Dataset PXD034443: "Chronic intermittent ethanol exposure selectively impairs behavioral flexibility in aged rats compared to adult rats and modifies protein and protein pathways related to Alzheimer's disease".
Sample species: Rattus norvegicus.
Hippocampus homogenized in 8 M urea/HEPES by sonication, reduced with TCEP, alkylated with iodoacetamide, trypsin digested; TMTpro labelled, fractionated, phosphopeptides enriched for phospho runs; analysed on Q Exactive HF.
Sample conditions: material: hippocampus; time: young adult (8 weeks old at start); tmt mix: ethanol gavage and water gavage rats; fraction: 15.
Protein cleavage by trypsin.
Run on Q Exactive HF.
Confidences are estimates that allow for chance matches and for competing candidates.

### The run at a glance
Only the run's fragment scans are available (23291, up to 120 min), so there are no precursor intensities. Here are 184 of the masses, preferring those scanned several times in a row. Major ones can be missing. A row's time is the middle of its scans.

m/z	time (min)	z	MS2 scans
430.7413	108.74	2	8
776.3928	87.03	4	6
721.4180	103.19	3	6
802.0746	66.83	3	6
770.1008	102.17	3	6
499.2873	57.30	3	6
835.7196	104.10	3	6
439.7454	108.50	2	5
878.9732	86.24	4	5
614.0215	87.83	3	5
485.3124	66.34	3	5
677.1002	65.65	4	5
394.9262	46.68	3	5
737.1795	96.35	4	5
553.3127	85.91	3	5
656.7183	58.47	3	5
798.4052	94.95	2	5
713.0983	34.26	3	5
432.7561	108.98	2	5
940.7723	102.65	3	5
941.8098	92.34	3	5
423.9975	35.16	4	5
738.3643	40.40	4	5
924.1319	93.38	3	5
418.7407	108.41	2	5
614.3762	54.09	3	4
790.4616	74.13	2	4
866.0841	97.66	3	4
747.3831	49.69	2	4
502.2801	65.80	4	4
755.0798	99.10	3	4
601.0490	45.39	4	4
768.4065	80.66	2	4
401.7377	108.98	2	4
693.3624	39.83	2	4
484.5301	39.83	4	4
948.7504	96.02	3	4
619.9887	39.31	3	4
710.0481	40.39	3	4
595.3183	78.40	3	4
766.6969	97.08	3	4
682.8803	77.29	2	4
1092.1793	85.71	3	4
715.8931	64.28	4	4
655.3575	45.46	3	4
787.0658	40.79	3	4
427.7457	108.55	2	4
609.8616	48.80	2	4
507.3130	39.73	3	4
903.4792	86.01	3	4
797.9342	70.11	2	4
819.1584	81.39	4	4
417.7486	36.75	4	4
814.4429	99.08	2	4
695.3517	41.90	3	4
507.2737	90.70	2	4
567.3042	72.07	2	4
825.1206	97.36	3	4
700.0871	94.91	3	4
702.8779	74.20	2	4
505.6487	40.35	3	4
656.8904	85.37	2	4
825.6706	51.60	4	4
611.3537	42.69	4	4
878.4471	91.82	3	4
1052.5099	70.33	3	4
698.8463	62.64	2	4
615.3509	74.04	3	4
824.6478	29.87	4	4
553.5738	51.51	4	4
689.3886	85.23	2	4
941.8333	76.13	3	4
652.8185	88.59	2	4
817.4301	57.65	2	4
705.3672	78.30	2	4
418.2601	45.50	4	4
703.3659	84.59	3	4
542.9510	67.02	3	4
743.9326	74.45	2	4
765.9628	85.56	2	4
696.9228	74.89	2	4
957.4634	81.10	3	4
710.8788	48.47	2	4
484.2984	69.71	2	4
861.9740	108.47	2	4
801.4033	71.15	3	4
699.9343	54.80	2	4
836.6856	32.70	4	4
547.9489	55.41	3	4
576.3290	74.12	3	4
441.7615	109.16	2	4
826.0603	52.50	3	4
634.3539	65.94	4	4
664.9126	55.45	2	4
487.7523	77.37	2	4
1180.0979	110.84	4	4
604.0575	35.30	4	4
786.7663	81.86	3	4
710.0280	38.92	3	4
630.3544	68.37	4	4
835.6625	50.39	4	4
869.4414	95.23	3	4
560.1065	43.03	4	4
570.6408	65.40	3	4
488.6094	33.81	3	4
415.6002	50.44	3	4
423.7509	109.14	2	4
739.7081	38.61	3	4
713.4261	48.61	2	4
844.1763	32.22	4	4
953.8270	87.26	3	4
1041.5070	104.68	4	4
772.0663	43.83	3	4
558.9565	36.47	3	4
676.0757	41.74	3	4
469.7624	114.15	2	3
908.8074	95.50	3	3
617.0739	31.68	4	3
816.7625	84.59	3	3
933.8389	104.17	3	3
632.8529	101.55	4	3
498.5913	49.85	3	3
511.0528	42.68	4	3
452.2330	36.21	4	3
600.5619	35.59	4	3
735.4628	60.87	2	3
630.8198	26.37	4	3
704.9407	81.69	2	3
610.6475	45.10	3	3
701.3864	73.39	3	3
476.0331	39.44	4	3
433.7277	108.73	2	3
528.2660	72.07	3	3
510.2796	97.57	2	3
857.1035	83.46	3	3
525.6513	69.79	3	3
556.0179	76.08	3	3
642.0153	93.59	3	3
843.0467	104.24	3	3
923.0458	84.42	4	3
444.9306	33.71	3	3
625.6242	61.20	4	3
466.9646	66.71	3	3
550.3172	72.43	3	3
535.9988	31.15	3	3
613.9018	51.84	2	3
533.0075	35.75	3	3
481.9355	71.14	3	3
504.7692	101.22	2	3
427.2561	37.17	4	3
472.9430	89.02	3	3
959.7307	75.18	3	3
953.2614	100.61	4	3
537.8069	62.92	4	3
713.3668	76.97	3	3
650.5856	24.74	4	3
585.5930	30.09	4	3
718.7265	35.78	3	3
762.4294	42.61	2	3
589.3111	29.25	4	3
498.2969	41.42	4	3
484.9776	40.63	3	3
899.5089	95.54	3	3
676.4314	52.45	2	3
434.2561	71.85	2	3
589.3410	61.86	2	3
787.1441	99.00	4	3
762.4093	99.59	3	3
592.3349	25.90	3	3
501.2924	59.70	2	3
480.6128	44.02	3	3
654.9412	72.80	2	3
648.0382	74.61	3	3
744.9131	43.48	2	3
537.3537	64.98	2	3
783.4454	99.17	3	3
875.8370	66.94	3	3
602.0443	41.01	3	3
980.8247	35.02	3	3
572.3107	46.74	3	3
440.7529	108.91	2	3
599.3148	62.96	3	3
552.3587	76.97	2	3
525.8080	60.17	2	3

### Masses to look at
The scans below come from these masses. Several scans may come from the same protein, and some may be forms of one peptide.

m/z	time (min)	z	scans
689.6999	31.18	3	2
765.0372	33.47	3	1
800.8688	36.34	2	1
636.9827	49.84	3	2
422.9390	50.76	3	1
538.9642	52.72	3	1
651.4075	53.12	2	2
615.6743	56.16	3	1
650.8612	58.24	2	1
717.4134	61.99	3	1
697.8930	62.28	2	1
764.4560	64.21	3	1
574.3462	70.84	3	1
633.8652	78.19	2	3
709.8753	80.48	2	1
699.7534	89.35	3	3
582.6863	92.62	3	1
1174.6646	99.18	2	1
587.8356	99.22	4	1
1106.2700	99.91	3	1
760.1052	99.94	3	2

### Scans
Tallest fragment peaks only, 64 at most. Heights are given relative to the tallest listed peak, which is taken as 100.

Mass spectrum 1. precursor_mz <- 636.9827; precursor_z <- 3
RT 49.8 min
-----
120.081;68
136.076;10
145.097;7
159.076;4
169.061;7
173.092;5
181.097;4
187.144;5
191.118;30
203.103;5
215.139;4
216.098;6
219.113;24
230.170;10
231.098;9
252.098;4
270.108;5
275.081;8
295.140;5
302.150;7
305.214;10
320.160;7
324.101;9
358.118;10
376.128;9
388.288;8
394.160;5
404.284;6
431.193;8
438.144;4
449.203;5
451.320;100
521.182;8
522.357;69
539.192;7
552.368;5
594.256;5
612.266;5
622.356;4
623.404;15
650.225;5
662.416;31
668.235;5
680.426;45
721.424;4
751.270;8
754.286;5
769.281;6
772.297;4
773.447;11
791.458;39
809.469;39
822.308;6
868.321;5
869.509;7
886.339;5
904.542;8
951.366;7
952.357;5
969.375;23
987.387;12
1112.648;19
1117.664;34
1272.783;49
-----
What it could be:
- FATEYC[+57.0215]NTIEGTAK[+304.2071] | 99%
Labelled peaks: 451.320 is y1, 522.357 is y2, 623.404 is y3, 680.426 is y4, 809.469 is y5, 219.113 is b2, 320.160 is b3, 449.203 is b4, 612.266 is b5, 772.297 is b6, 886.339 is b7, 987.387 is b8, 662.416 is y4-18, 791.458 is y5-18, 904.542 is y6-18, 302.150 is b3-18, 431.193 is b4-18, 594.256 is b5-18, 754.286 is b6-18, 868.321 is b7-18, 969.375 is b8-18, 191.118 is a2, 145.097 is internal AT-28, 159.076 is internal GT, 173.092 is internal AT, 187.144 is internal TI-28, 203.103 is internal TE-28, 215.139 is internal TI, 216.098 is internal NT, 231.098 is internal TE, 275.081 is internal C[+57.0215]N, 324.101 is internal YC[+57.0215], 358.118 is internal C[+57.0215]NT-18, 376.128 is internal C[+57.0215]NT, 394.160 is internal TEY, 438.144 is internal YC[+57.0215]N, 539.192 is internal YC[+57.0215]NT, 120.081 is imm. F, 136.076 is imm. Y, 305.214 is whole tag

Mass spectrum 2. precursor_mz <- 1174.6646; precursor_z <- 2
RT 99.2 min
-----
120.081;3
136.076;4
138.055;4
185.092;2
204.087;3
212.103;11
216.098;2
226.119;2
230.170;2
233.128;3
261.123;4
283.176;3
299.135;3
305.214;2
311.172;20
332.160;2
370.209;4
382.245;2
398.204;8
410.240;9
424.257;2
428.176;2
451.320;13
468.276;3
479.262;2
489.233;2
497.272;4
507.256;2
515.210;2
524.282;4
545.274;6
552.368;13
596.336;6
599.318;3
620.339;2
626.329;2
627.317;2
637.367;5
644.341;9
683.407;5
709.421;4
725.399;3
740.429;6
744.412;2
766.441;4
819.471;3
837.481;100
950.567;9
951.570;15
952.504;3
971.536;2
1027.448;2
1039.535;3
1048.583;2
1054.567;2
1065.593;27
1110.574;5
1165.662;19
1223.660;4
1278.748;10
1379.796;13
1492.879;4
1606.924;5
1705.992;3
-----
What it could be:
- VFSPNVVNLTLVDLPGMTK[+304.2071] | 99%
Labelled peaks: 451.320 is y1, 552.368 is y2, 683.407 is y3, 740.429 is y4, 837.481 is y5, 950.567 is y6, 1065.593 is y7, 545.274 is b5, 644.341 is b6, 819.471 is y5-18, 626.329 is b6-18, 627.317 is b6-17, 725.399 is b7-18, 1054.567 is b10-17, 1165.662 is precursor-18^2+, 185.092 is internal SP, 212.103 is internal PN, 299.135 is internal SPN, 311.172 is internal PNV, 332.160 is internal FSP, 398.204 is internal SPNV, 410.240 is internal PNVV, 524.282 is internal PNVVN, 637.367 is internal PNVVNL, 120.081 is imm. F, 305.214 is whole tag

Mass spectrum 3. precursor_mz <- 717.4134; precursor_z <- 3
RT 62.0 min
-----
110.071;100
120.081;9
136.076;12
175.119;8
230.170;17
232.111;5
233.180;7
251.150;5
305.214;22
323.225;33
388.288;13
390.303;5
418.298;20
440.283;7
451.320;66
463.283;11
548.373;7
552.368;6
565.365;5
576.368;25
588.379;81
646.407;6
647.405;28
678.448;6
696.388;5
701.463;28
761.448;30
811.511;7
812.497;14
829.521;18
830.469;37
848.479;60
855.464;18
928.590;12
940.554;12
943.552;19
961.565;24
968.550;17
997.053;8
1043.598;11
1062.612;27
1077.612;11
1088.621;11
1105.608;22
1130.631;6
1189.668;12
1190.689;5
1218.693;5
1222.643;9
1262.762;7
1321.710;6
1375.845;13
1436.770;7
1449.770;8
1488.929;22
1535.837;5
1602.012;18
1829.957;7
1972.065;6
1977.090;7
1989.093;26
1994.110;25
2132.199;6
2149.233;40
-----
What it could be:
- [+304.2071]-GTIANSLTC[+57.0215]VQLHK[+304.2071] | 99%
Labelled peaks: 451.320 is y1, 588.379 is y2, 701.463 is y3, 829.521 is y4, 928.590 is y5, 1088.621 is y6, 1189.668 is y7, 463.283 is b2, 576.368 is b3, 647.405 is b4, 761.448 is b5, 848.479 is b6, 961.565 is b7, 1062.612 is b8, 1222.643 is b9, 1321.710 is b10, 1449.770 is b11, 811.511 is y4-18, 812.497 is y4-17, 830.469 is b6-18, 943.552 is b7-18, 548.373 is a3, 251.150 is internal LH, 110.071 is imm. H, 305.214 is whole tag

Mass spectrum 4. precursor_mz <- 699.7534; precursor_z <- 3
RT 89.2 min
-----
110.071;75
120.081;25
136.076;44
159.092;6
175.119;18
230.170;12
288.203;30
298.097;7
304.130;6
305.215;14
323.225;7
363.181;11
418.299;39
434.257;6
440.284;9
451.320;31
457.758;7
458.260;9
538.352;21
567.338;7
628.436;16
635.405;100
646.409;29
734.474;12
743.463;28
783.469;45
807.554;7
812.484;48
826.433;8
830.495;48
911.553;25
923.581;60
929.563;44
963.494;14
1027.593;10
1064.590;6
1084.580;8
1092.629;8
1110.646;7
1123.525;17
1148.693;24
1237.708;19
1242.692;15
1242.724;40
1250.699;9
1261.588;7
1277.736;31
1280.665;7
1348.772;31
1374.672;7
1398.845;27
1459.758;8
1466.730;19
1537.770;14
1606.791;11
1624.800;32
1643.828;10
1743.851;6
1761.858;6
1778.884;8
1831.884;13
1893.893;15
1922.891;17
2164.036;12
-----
What it could be:
- [+304.2071]-LPIN[+0.9840]SVYTGIVPSK[+304.2071] | 99%
Labelled peaks: 451.320 is y1, 538.352 is y2, 635.405 is y3, 734.474 is y4, 418.299 is b1, 628.436 is b3, 743.463 is b4, 830.495 is b5, 929.563 is b6, 1092.629 is b7, 1250.699 is b9, 812.484 is b5-18, 911.553 is b6-18, 136.076 is imm. Y, 305.215 is whole tag

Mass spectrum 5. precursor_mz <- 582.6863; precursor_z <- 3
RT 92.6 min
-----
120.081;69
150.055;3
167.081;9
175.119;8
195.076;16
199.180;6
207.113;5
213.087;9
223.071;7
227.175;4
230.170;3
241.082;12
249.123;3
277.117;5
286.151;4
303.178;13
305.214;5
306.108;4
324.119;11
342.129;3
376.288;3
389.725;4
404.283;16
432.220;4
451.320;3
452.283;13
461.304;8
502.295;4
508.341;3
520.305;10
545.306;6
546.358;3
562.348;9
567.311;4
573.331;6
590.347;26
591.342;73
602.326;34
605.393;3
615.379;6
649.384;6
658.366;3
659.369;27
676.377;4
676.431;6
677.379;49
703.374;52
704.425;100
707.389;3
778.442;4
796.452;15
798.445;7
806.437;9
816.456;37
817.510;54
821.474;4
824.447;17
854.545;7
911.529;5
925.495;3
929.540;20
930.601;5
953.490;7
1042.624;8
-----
What it could be:
- [+304.2071]-GGTAILLLTGLEQR | 99%
Labelled peaks: 175.119 is y1, 303.178 is y2, 432.220 is y3, 545.306 is y4, 602.326 is y5, 703.374 is y6, 816.456 is y7, 929.540 is y8, 1042.624 is y9, 520.305 is b3, 591.342 is b4, 704.425 is b5, 817.510 is b6, 930.601 is b7, 286.151 is y2-17, 798.445 is y7-18, 911.529 is y8-18, 502.295 is b3-18, 573.331 is b4-18, 676.431 is a5, 199.180 is internal IL-28, 227.175 is internal IL, 305.214 is whole tag

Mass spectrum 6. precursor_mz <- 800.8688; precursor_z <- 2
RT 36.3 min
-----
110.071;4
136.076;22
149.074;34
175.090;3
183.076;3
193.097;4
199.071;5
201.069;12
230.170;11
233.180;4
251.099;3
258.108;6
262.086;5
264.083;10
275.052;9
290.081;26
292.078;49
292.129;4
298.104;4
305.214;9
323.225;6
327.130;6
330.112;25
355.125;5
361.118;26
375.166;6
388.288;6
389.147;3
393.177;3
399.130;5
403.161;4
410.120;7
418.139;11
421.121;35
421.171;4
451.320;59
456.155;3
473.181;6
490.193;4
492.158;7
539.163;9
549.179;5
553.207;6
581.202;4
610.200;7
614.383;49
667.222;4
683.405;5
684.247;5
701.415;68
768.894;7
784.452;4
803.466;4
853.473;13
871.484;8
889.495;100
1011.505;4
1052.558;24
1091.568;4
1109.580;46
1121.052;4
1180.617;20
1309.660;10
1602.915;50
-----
What it could be:
- MC[+57.0215]EAGYSTSYK[+304.2071] | 99%
Labelled peaks: 451.320 is y1, 614.383 is y2, 701.415 is y3, 889.495 is y5, 1052.558 is y6, 1109.580 is y7, 1180.617 is y8, 1309.660 is y9, 292.078 is b2, 421.121 is b3, 492.158 is b4, 549.179 is b5, 683.405 is y3-18, 784.452 is y4-18, 871.484 is y5-18, 1091.568 is y7-18, 264.083 is a2, 258.108 is internal EAG, 262.086 is internal C[+57.0215]E-28, 290.081 is internal C[+57.0215]E, 292.129 is internal AGY, 361.118 is internal C[+57.0215]EA, 418.139 is internal C[+57.0215]EAG, 421.171 is internal EAGY, 136.076 is imm. Y, 305.214 is whole tag

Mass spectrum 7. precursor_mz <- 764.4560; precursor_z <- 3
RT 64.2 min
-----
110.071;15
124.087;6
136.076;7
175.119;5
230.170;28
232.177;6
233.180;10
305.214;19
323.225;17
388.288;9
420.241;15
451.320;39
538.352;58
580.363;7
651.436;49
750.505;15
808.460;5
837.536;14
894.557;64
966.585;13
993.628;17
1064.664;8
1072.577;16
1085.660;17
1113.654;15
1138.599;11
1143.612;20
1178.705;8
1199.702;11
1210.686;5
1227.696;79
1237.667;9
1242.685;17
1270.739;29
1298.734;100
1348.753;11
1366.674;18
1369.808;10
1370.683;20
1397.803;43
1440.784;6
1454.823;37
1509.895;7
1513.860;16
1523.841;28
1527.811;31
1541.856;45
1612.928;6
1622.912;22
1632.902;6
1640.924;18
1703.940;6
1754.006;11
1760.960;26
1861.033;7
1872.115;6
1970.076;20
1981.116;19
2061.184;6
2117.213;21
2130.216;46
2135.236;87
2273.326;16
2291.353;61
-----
What it could be:
- [+304.2071]-DK[+304.2071]NFNAVGSVLSK[+304.2071] | 99%
Labelled peaks: 451.320 is y1, 538.352 is y2, 651.436 is y3, 750.505 is y4, 837.536 is y5, 894.557 is y6, 993.628 is y7, 1064.664 is y8, 1178.705 is y9, 1872.115 is y12, 420.241 is b1, 966.585 is b3, 1113.654 is b4, 1227.696 is b5, 1298.734 is b6, 1397.803 is b7, 1454.823 is b8, 1541.856 is b9, 1640.924 is b10, 1754.006 is b11, 1523.841 is b9-18, 1622.912 is b10-18, 1085.660 is a4, 1199.702 is a5, 1270.739 is a6, 1369.808 is a7, 1513.860 is a9, 1612.928 is a10, 2291.353 is precursor, 808.460 is internal K[+304.2071]NFN, 305.214 is whole tag

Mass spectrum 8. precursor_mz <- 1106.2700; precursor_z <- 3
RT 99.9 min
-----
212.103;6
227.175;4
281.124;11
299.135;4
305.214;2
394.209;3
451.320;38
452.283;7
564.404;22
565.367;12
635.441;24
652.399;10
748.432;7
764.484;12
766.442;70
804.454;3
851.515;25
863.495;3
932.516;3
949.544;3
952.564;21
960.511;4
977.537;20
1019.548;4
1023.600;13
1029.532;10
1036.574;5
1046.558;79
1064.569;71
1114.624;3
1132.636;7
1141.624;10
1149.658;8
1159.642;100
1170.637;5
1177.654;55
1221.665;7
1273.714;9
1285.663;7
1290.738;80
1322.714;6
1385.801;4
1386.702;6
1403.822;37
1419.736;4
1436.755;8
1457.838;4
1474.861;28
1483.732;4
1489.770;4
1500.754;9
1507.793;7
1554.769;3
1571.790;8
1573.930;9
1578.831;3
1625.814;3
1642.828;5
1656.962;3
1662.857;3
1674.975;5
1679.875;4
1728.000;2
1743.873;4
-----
What it could be:
- [+304.2071]-FISNPNSIILAVTAANTDM[+15.9949]ATSEALK[+304.2071] | 99%
Labelled peaks: 451.320 is y1, 564.404 is y2, 635.441 is y3, 764.484 is y4, 851.515 is y5, 952.564 is y6, 1023.600 is y7, 1170.637 is y8, 1285.663 is y9, 1386.702 is y10, 1500.754 is y11, 1571.790 is y12, 1642.828 is y13, 1743.873 is y14, 452.283 is b1, 565.367 is b2, 652.399 is b3, 766.442 is b4, 863.495 is b5, 977.537 is b6, 1064.569 is b7, 1177.654 is b8, 1290.738 is b9, 1403.822 is b10, 1474.861 is b11, 1573.930 is b12, 1674.975 is b13, 1221.665 is y9-64, 1322.714 is y10-64, 1436.755 is y11-64, 1483.732 is y11-17, 1507.793 is y12-64, 1554.769 is y12-17, 1578.831 is y13-64, 1625.814 is y13-17, 1679.875 is y14-64, 748.432 is b4-18, 960.511 is b6-17, 1046.558 is b7-18, 1159.642 is b8-18, 1273.714 is b9-17, 1385.801 is b10-18, 1457.838 is b11-17, 1656.962 is b13-18, 1728.000 is b14-18, 949.544 is a6, 1036.574 is a7, 1149.658 is a8, 212.103 is internal NP, 227.175 is internal II, 281.124 is internal SNP-18, 299.135 is internal SNP, 305.214 is whole tag

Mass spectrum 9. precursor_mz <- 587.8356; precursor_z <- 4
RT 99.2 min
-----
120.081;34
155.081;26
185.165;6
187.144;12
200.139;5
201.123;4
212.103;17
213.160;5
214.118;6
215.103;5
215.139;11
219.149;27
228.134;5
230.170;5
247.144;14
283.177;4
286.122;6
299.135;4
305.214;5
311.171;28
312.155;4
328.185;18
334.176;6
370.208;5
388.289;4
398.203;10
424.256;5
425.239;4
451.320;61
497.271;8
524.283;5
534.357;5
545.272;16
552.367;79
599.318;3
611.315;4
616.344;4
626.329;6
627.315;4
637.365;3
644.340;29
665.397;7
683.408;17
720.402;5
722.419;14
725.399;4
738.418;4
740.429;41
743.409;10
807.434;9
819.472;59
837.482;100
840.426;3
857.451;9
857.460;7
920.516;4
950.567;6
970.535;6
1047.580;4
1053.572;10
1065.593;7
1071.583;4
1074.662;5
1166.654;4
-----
Same neutral mass as scan 2, in a different charge state and at about the same time. Recurring here: scan 2's b6, y1, y2, y3, y4, y5, y6 and y7.
What it could be:
- VFSPNVVNLTLVDLPGMTK[+304.2071] | 99%
Labelled peaks: 451.320 is y1, 552.367 is y2, 683.408 is y3, 740.429 is y4, 837.482 is y5, 950.567 is y6, 1065.593 is y7, 247.144 is b2, 334.176 is b3, 545.272 is b5, 644.340 is b6, 743.409 is b7, 857.451 is b8, 970.535 is b9, 1071.583 is b10, 534.357 is y2-18, 665.397 is y3-18, 722.419 is y4-18, 819.472 is y5-18, 1047.580 is y7-18, 626.329 is b6-18, 627.315 is b6-17, 725.399 is b7-18, 840.426 is b8-17, 1053.572 is b10-18, 1166.654 is b11-18, 219.149 is a2, 616.344 is a6, 155.081 is internal PG, 185.165 is internal LV-28, 187.144 is internal LT-28, 200.139 is internal NL-28, 212.103 is internal PN, 213.160 is internal LV, 214.118 is internal NV, 215.103 is internal VD, 215.139 is internal LT, 228.134 is internal NL, 286.122 is internal PGM, 299.135 is internal SPN, 311.171 is internal PNV, 328.185 is internal LVD, 398.203 is internal SPNV, 425.239 is internal VDLP, 524.283 is internal PNVVN, 637.365 is internal PNVVNL, 120.081 is imm. F, 305.214 is whole tag

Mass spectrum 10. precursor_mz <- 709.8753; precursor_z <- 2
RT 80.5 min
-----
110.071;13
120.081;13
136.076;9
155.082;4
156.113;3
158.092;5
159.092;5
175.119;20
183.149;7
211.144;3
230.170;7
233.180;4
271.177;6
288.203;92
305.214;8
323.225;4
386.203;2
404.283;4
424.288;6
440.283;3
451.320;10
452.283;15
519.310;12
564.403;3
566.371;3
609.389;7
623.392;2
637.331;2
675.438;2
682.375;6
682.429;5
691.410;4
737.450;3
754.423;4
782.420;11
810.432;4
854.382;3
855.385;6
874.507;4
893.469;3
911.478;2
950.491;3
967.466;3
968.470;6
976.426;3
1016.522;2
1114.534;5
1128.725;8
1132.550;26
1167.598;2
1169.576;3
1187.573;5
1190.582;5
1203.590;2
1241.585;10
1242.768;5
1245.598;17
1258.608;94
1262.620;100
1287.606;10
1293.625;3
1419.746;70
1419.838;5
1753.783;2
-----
What it could be:
- [+304.2071]-FLGC[+57.0215]FSDLR | 99%
Labelled peaks: 175.119 is y1, 288.203 is y2, 637.331 is y5, 854.382 is y7, 967.466 is y8, 452.283 is b1, 782.420 is b4, 1016.522 is b6, 158.092 is y1-17, 271.177 is y2-17, 386.203 is y3-17, 911.478 is b5-18, 424.288 is a1, 754.423 is a4, 120.081 is imm. F, 305.214 is whole tag

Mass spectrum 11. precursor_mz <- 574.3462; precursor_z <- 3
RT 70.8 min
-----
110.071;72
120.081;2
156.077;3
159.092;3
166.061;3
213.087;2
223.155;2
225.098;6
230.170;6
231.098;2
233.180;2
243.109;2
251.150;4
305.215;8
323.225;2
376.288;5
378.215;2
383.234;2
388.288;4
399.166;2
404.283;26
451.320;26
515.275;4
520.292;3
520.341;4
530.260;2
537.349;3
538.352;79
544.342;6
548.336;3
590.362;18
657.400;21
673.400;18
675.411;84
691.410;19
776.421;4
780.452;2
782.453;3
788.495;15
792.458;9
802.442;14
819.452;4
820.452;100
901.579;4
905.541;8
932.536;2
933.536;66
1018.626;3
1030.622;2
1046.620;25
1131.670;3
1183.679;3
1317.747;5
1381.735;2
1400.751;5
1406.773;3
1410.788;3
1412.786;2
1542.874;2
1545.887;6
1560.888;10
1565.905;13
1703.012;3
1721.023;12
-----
What it could be:
- [+304.2071]-VWTELIHSK[+304.2071] | 99%
Labelled peaks: 451.320 is y1, 538.352 is y2, 675.411 is y3, 788.495 is y4, 901.579 is y5, 1030.622 is y6, 1131.670 is y7, 1317.747 is y8, 404.283 is b1, 590.362 is b2, 691.410 is b3, 820.452 is b4, 933.536 is b5, 1046.620 is b6, 1183.679 is b7, 520.341 is y2-18, 657.400 is y3-18, 673.400 is b3-18, 802.442 is b4-18, 376.288 is a1, 792.458 is a4, 905.541 is a5, 1018.626 is a6, 1721.023 is precursor, 213.087 is internal TE-18, 223.155 is internal IH-28, 225.098 is internal HS, 231.098 is internal TE, 251.150 is internal IH, 530.260 is internal WTEL, 110.071 is imm. H, 159.092 is imm. W, 305.215 is whole tag

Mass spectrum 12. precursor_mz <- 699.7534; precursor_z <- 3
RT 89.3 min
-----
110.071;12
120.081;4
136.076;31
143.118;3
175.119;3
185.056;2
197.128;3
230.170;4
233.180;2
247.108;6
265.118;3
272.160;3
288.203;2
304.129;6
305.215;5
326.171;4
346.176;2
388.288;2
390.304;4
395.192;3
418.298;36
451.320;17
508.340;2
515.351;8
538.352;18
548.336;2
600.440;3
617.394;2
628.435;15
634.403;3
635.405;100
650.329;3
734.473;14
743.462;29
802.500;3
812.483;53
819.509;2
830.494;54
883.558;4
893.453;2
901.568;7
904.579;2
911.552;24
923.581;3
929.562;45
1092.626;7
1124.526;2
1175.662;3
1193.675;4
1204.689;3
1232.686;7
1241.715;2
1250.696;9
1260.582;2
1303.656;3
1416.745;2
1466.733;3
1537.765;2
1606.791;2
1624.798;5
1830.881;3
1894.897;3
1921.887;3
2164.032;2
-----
Same precursor as scan 4 and at about the same time. Recurring here: that scan's b5, b6, b7, b9, y1, y2, y3 and y4.
What it could be:
- [+304.2071]-LPIN[+0.9840]SVYTGIVPSK[+304.2071] | 99%
Labelled peaks: 451.320 is y1, 538.352 is y2, 635.405 is y3, 734.473 is y4, 904.579 is y6, 418.298 is b1, 515.351 is b2, 628.435 is b3, 743.462 is b4, 830.494 is b5, 929.562 is b6, 1092.626 is b7, 1193.675 is b8, 1250.696 is b9, 617.394 is y3-18, 812.483 is b5-18, 911.552 is b6-18, 1175.662 is b8-18, 1232.686 is b9-18, 390.304 is a1, 600.440 is a3, 802.500 is a5, 901.568 is a6, 197.128 is internal VP, 247.108 is internal YT-18, 265.118 is internal YT, 272.160 is internal TGI, 326.171 is internal PIN[+0.9840], 136.076 is imm. Y, 305.215 is whole tag

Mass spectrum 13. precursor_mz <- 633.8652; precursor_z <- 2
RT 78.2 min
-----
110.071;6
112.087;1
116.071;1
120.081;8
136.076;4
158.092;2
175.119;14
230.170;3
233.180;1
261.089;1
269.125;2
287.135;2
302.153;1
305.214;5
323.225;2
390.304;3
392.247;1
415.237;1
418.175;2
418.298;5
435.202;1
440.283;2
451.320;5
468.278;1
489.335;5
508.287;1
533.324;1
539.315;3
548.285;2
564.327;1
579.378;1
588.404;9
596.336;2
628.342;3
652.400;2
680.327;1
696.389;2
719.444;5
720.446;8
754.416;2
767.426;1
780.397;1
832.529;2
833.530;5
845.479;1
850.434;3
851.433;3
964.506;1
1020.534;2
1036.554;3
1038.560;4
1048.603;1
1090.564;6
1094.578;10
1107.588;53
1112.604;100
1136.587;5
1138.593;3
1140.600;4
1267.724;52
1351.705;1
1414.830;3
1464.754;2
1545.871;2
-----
What it could be:
- [+304.2071]-IAVMLMER | 90%
Labelled peaks: 175.119 is y1, 435.202 is y3, 548.285 is y4, 418.298 is b1, 489.335 is b2, 588.404 is b3, 719.444 is b4, 832.529 is b5, 158.092 is y1-17, 287.135 is y2-17, 418.175 is y3-17, 390.304 is a1, 112.087 is imm. R-17, 305.214 is whole tag

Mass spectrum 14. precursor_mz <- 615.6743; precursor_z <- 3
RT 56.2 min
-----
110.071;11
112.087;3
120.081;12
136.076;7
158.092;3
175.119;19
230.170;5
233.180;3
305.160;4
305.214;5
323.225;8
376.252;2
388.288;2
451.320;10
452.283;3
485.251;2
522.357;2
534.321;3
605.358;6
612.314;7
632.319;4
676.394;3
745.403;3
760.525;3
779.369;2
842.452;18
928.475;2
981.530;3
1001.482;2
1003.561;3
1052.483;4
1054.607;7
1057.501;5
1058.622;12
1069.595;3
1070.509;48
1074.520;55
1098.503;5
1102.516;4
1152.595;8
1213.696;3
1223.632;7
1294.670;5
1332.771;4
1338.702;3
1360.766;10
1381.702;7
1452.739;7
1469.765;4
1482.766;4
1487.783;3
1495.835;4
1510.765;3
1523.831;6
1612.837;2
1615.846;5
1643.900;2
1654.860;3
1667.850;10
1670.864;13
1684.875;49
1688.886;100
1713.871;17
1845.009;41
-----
What it could be:
- [+304.2071]-AASAAGNRPLFYFR | 99%
Labelled peaks: 175.119 is y1, 485.251 is y3, 632.319 is y4, 745.403 is y5, 842.452 is y6, 1469.765 is y13, 376.252 is b1, 534.321 is b3, 605.358 is b4, 676.394 is b5, 1003.561 is b8, 1213.696 is b10, 1360.766 is b11, 1523.831 is b12, 158.092 is y1-17, 305.160 is y2-17, 981.530 is y7-17, 1152.595 is y9-17, 1223.632 is y10-17, 612.314 is y10-17^2+, 1294.670 is y11-17, 1381.702 is y12-17, 1452.739 is y13-17, 1332.771 is a11, 1495.835 is a12, 1845.009 is precursor, 112.087 is imm. R-17, 120.081 is imm. F, 136.076 is imm. Y, 305.214 is whole tag

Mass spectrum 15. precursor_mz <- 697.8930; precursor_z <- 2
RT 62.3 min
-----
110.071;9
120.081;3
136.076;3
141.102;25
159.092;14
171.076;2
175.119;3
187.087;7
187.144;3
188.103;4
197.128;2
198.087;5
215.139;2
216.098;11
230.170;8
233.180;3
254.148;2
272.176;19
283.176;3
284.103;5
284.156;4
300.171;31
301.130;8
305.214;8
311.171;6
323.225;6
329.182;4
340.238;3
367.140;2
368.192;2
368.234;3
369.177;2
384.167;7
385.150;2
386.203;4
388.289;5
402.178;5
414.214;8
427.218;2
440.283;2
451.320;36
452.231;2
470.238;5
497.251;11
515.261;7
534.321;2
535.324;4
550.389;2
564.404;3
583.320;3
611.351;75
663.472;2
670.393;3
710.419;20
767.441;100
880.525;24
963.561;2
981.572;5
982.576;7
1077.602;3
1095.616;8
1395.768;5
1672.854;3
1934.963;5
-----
What it could be:
- LWNTLGVC[+57.0215]K[+304.2071] | 99%
Labelled peaks: 451.320 is y1, 611.351 is y2, 710.419 is y3, 767.441 is y4, 880.525 is y5, 981.572 is y6, 1095.616 is y7, 300.171 is b2, 414.214 is b3, 515.261 is b4, 963.561 is y6-18, 1077.602 is y7-18, 497.251 is b4-18, 272.176 is a2, 187.144 is internal TL-28, 188.103 is internal NT-28, 197.128 is internal TL-18, 198.087 is internal NT-18, 215.139 is internal TL, 216.098 is internal NT, 301.130 is internal WN, 311.171 is internal NTL-18, 329.182 is internal NTL, 384.167 is internal WNT-18, 386.203 is internal NTLG, 402.178 is internal WNT, 159.092 is imm. W, 305.214 is whole tag

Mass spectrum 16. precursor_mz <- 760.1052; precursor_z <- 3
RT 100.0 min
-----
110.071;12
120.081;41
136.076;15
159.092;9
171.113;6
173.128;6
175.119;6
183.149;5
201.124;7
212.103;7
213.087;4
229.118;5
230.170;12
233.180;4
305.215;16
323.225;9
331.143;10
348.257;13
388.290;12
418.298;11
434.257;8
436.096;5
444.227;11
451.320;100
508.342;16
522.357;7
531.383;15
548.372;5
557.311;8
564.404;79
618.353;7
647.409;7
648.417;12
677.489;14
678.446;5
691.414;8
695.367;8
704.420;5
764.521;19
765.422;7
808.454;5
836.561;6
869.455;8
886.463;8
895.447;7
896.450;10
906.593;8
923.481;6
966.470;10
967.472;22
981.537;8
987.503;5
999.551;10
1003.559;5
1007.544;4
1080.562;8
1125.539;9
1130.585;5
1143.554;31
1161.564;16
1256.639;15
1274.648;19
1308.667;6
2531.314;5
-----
What it could be:
- IGC[+57.0215]LLSGGLDSSLVAASLLK[+304.2071] | 99%
Labelled peaks: 451.320 is y1, 564.404 is y2, 677.489 is y3, 764.521 is y4, 906.593 is y6, 704.420 is y11^2+, 171.113 is b2, 331.143 is b3, 444.227 is b4, 557.311 is b5, 305.215 is whole tag

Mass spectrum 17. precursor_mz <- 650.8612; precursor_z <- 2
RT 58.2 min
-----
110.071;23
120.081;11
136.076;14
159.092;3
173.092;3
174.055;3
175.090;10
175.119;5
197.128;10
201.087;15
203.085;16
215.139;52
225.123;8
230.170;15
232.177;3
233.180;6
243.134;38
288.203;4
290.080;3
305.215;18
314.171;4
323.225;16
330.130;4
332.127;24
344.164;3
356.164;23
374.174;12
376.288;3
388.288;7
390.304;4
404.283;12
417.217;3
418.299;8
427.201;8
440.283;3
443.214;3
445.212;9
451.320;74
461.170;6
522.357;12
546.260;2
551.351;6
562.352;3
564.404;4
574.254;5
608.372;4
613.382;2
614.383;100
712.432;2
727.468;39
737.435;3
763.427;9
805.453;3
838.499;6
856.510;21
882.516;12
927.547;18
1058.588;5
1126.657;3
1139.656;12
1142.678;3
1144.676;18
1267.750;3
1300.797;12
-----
What it could be:
- EIMAEIYK[+304.2071] | 99%
Labelled peaks: 451.320 is y1, 614.383 is y2, 727.468 is y3, 856.510 is y4, 927.547 is y5, 1058.588 is y6, 243.134 is b2, 374.174 is b3, 445.212 is b4, 574.254 is b5, 838.499 is y4-18, 225.123 is b2-18, 356.164 is b3-18, 427.201 is b4-18, 215.139 is a2, 417.217 is a4, 546.260 is a5, 173.092 is internal AE-28, 175.090 is internal MA-28, 201.087 is internal AE, 203.085 is internal MA, 314.171 is internal AEI, 332.127 is internal MAE, 136.076 is imm. Y, 305.215 is whole tag

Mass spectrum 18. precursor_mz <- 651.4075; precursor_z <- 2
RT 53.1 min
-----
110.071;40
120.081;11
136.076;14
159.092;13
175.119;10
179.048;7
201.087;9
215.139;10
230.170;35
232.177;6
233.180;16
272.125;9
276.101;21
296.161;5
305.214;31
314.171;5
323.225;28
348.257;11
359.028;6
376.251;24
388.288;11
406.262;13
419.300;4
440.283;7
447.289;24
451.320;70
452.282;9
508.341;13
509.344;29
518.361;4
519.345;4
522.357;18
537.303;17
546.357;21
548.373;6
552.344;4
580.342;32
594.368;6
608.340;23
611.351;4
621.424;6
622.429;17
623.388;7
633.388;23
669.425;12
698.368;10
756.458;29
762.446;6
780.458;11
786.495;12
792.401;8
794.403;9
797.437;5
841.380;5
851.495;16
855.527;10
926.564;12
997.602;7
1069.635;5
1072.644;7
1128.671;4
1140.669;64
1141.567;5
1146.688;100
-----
What it could be:
- [+304.2071]-AAVSFAK[+304.2071] | 99%
Labelled peaks: 451.320 is y1, 522.357 is y2, 669.425 is y3, 756.458 is y4, 855.527 is y5, 926.564 is y6, 376.251 is b1, 447.289 is b2, 546.357 is b3, 633.388 is b4, 780.458 is b5, 851.495 is b6, 762.446 is b5-18, 348.257 is a1, 518.361 is a3, 120.081 is imm. F, 305.214 is whole tag

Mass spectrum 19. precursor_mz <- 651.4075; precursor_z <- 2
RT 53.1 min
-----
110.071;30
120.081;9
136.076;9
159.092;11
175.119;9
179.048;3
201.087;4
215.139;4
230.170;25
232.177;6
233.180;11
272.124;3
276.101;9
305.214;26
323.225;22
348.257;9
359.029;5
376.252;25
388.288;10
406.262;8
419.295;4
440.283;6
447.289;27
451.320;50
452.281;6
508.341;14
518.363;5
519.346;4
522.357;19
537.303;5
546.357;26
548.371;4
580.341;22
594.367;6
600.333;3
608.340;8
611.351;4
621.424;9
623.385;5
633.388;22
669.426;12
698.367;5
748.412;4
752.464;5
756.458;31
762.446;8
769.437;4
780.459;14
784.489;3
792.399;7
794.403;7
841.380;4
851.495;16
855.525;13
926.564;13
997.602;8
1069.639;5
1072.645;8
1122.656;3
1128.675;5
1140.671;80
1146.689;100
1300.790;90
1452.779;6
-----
Same precursor as scan 18 and at about the same time. Shared peaks include that scan's b5, b6, y1, y2, y3, y4, y5 and y6.
What it could be:
- [+304.2071]-AAVSFAK[+304.2071] | 99%
Labelled peaks: 451.320 is y1, 522.357 is y2, 669.426 is y3, 756.458 is y4, 855.525 is y5, 926.564 is y6, 376.252 is b1, 447.289 is b2, 546.357 is b3, 633.388 is b4, 780.459 is b5, 851.495 is b6, 762.446 is b5-18, 348.257 is a1, 419.295 is a2, 518.363 is a3, 752.464 is a5, 120.081 is imm. F, 305.214 is whole tag

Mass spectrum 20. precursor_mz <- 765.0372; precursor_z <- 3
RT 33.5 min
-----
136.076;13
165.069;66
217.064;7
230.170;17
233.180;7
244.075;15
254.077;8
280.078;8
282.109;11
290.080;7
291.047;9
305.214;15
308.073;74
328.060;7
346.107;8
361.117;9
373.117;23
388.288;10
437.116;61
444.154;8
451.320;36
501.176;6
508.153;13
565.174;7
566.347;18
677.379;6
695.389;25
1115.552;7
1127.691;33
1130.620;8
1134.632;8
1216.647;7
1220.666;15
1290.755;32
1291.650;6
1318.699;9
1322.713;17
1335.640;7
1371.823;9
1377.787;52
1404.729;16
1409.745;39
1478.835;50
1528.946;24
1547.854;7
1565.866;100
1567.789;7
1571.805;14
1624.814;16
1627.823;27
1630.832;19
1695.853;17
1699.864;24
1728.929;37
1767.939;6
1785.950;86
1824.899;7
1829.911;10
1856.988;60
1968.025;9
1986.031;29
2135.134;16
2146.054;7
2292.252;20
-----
What it could be:
- M[+15.9949]C[+57.0215]EAGYSTSYK[+304.2071]EDK[+304.2071] | 99%
Labelled peaks: 451.320 is y1, 566.347 is y2, 695.389 is y3, 1127.691 is y4, 1290.755 is y5, 1377.787 is y6, 1478.835 is y7, 1565.866 is y8, 1728.929 is y9, 1785.950 is y10, 1856.988 is y11, 1986.031 is y12, 2146.054 is y13, 308.073 is b2, 437.116 is b3, 508.153 is b4, 565.174 is b5, 677.379 is y3-18, 1547.854 is y8-18, 1767.939 is y10-18, 1968.025 is y12-18, 244.075 is b2-64, 373.117 is b3-64, 444.154 is b4-64, 501.176 is b5-64, 280.078 is a2, 290.080 is internal C[+57.0215]E, 361.117 is internal C[+57.0215]EA, 136.076 is imm. Y, 305.214 is whole tag

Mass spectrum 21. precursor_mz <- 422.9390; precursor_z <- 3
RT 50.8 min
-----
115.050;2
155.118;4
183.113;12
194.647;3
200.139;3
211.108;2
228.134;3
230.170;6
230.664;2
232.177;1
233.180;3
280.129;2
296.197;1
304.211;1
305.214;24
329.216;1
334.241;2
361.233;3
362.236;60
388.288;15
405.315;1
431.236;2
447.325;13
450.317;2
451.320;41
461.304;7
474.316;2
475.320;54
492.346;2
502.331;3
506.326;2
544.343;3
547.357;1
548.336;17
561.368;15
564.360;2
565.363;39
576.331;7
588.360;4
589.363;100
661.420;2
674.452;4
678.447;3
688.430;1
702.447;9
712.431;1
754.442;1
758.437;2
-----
What it could be:
- [+304.2071]-LGGGLGGK[+304.2071] | 85%
- [+304.2071]-GNLLGK[+304.2071]G | 10%
Labelled peaks, assuming the first: 451.320 is y1, 565.363 is y3, 678.447 is y4, 475.320 is b2, 589.363 is b4, 702.447 is b5, 548.336 is y3-17, 661.420 is y4-17, 447.325 is a2, 561.368 is a4, 674.452 is a5, 115.050 is internal GG, 228.134 is internal GGL, 305.214 is whole tag

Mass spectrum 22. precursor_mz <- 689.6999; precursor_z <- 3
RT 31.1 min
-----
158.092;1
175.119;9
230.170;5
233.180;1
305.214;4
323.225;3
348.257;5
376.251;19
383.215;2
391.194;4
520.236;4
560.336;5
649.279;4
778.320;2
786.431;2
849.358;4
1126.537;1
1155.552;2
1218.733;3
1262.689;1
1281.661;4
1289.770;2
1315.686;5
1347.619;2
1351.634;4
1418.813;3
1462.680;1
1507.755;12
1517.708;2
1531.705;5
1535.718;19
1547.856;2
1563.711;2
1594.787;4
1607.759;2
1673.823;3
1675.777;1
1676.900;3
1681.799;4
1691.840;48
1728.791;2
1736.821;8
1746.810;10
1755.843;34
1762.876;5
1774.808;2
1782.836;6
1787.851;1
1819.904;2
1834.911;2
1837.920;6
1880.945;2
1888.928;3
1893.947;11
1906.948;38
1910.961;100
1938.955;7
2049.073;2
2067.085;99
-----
What it could be:
- [+304.2071]-APSPEK[+304.2071]AEEESER | 99%
Labelled peaks: 175.119 is y1, 391.194 is y3, 520.236 is y4, 649.279 is y5, 778.320 is y6, 849.358 is y7, 1281.661 is y8, 1507.755 is y10, 1594.787 is y11, 1691.840 is y12, 376.251 is b1, 560.336 is b3, 786.431 is b5, 1218.733 is b6, 1289.770 is b7, 1418.813 is b8, 1547.856 is b9, 1676.900 is b10, 158.092 is y1-17, 1673.823 is y12-18, 348.257 is a1, 2067.085 is precursor, 305.214 is whole tag

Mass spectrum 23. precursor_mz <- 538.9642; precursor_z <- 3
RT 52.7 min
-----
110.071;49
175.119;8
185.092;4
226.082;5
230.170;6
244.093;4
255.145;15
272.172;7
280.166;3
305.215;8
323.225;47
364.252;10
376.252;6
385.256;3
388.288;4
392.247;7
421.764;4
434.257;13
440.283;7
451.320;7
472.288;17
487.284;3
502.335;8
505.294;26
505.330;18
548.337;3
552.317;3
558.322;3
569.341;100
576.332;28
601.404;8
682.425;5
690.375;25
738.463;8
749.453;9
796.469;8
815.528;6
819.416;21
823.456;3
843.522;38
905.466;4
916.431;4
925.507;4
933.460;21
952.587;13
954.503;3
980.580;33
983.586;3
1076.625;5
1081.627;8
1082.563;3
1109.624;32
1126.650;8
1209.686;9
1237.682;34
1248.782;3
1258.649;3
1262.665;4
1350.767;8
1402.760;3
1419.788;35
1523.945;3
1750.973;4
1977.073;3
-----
What it could be:
- [+304.2071]-EAANENIPSLPR | 99%
Labelled peaks: 175.119 is y1, 272.172 is y2, 385.256 is y3, 472.288 is y4, 569.341 is y5, 682.425 is y6, 796.469 is y7, 925.507 is y8, 434.257 is b1, 505.294 is b2, 576.332 is b3, 690.375 is b4, 819.416 is b5, 933.460 is b6, 255.145 is y2-17, 552.317 is y5-17, 487.284 is b2-18, 558.322 is b3-18, 916.431 is b6-17, 548.337 is a3, 905.466 is a6, 305.215 is whole tag

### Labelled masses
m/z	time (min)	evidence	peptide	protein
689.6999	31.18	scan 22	[+304.2071]-APSPEK[+304.2071]AEEESER	Asns
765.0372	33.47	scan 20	M[+15.9949]C[+57.0215]EAGYSTSYK[+304.2071]EDK[+304.2071]	Ctsb
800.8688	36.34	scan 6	MC[+57.0215]EAGYSTSYK[+304.2071]	Ctsb
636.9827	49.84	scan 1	FATEYC[+57.0215]NTIEGTAK[+304.2071]	Dnm1l
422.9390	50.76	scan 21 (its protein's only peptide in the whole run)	[+304.2071]-LGGGLGGK[+304.2071]	Snrnp35 (rests on one peptide)
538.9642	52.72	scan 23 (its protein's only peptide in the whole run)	[+304.2071]-EAANENIPSLPR	Pld2 (rests on one peptide)
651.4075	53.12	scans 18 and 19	[+304.2071]-AAVSFAK[+304.2071]	Slc25a5
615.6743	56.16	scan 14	[+304.2071]-AASAAGNRPLFYFR	Dip2c
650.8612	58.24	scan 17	EIMAEIYK[+304.2071]	Ctsb
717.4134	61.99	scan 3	[+304.2071]-GTIANSLTC[+57.0215]VQLHK[+304.2071]	Dip2c
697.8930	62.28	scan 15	LWNTLGVC[+57.0215]K[+304.2071]	Rack1
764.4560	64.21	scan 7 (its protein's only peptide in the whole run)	[+304.2071]-DK[+304.2071]NFNAVGSVLSK[+304.2071]	Vps33a (rests on one peptide)
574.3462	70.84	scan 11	[+304.2071]-VWTELIHSK[+304.2071]	Wdfy3
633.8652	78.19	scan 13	[+304.2071]-IAVMLMER	Dip2c
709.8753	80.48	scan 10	[+304.2071]-FLGC[+57.0215]FSDLR	Wdfy3
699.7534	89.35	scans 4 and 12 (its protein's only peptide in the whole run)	[+304.2071]-LPIN[+0.9840]SVYTGIVPSK[+304.2071]	Mavs (rests on one peptide)
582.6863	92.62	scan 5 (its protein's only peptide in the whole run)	[+304.2071]-GGTAILLLTGLEQR	Camta2 (rests on one peptide)
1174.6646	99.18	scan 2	VFSPNVVNLTLVDLPGMTK[+304.2071]	Dnm1l
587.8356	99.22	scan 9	VFSPNVVNLTLVDLPGMTK[+304.2071]	Dnm1l
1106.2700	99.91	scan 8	[+304.2071]-FISNPNSIILAVTAANTDM[+15.9949]ATSEALK[+304.2071]	Dnm1l
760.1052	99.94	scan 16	IGC[+57.0215]LLSGGLDSSLVAASLLK[+304.2071]	Asns

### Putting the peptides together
- Scans 1, 2, 8 and 9: 3 peptides of Dynamin-1-like protein (Dnm1l, O35303). These scans cover residues 147-165, 186-211 and 353-366 of its 755 residues.
- Scans 3, 13 and 14: 3 peptides of Disco-interacting protein 2 homolog C (Dip2c, D3ZZB0). These scans cover residues 94-107, 1056-1069 and 1074-1081 of its 1616 residues.
- Scans 6, 17 and 20: 3 peptides of Cathepsin B (Ctsb, P00787). These scans cover residues 210-223 and 238-245 of its 339 residues.
- Scans 10 and 11: 2 peptides of WD repeat and FYVE domain-containing protein 3 (Wdfy3, A0A8I6A7K7). These scans cover residues 721-729 and 2203-2211 of its 3525 residues.
- Scans 16 and 22: 2 peptides of Asparagine synthetase [glutamine-hydrolyzing] (Asns, P49088). These scans cover residues 253-272 and 380-392 of its 561 residues.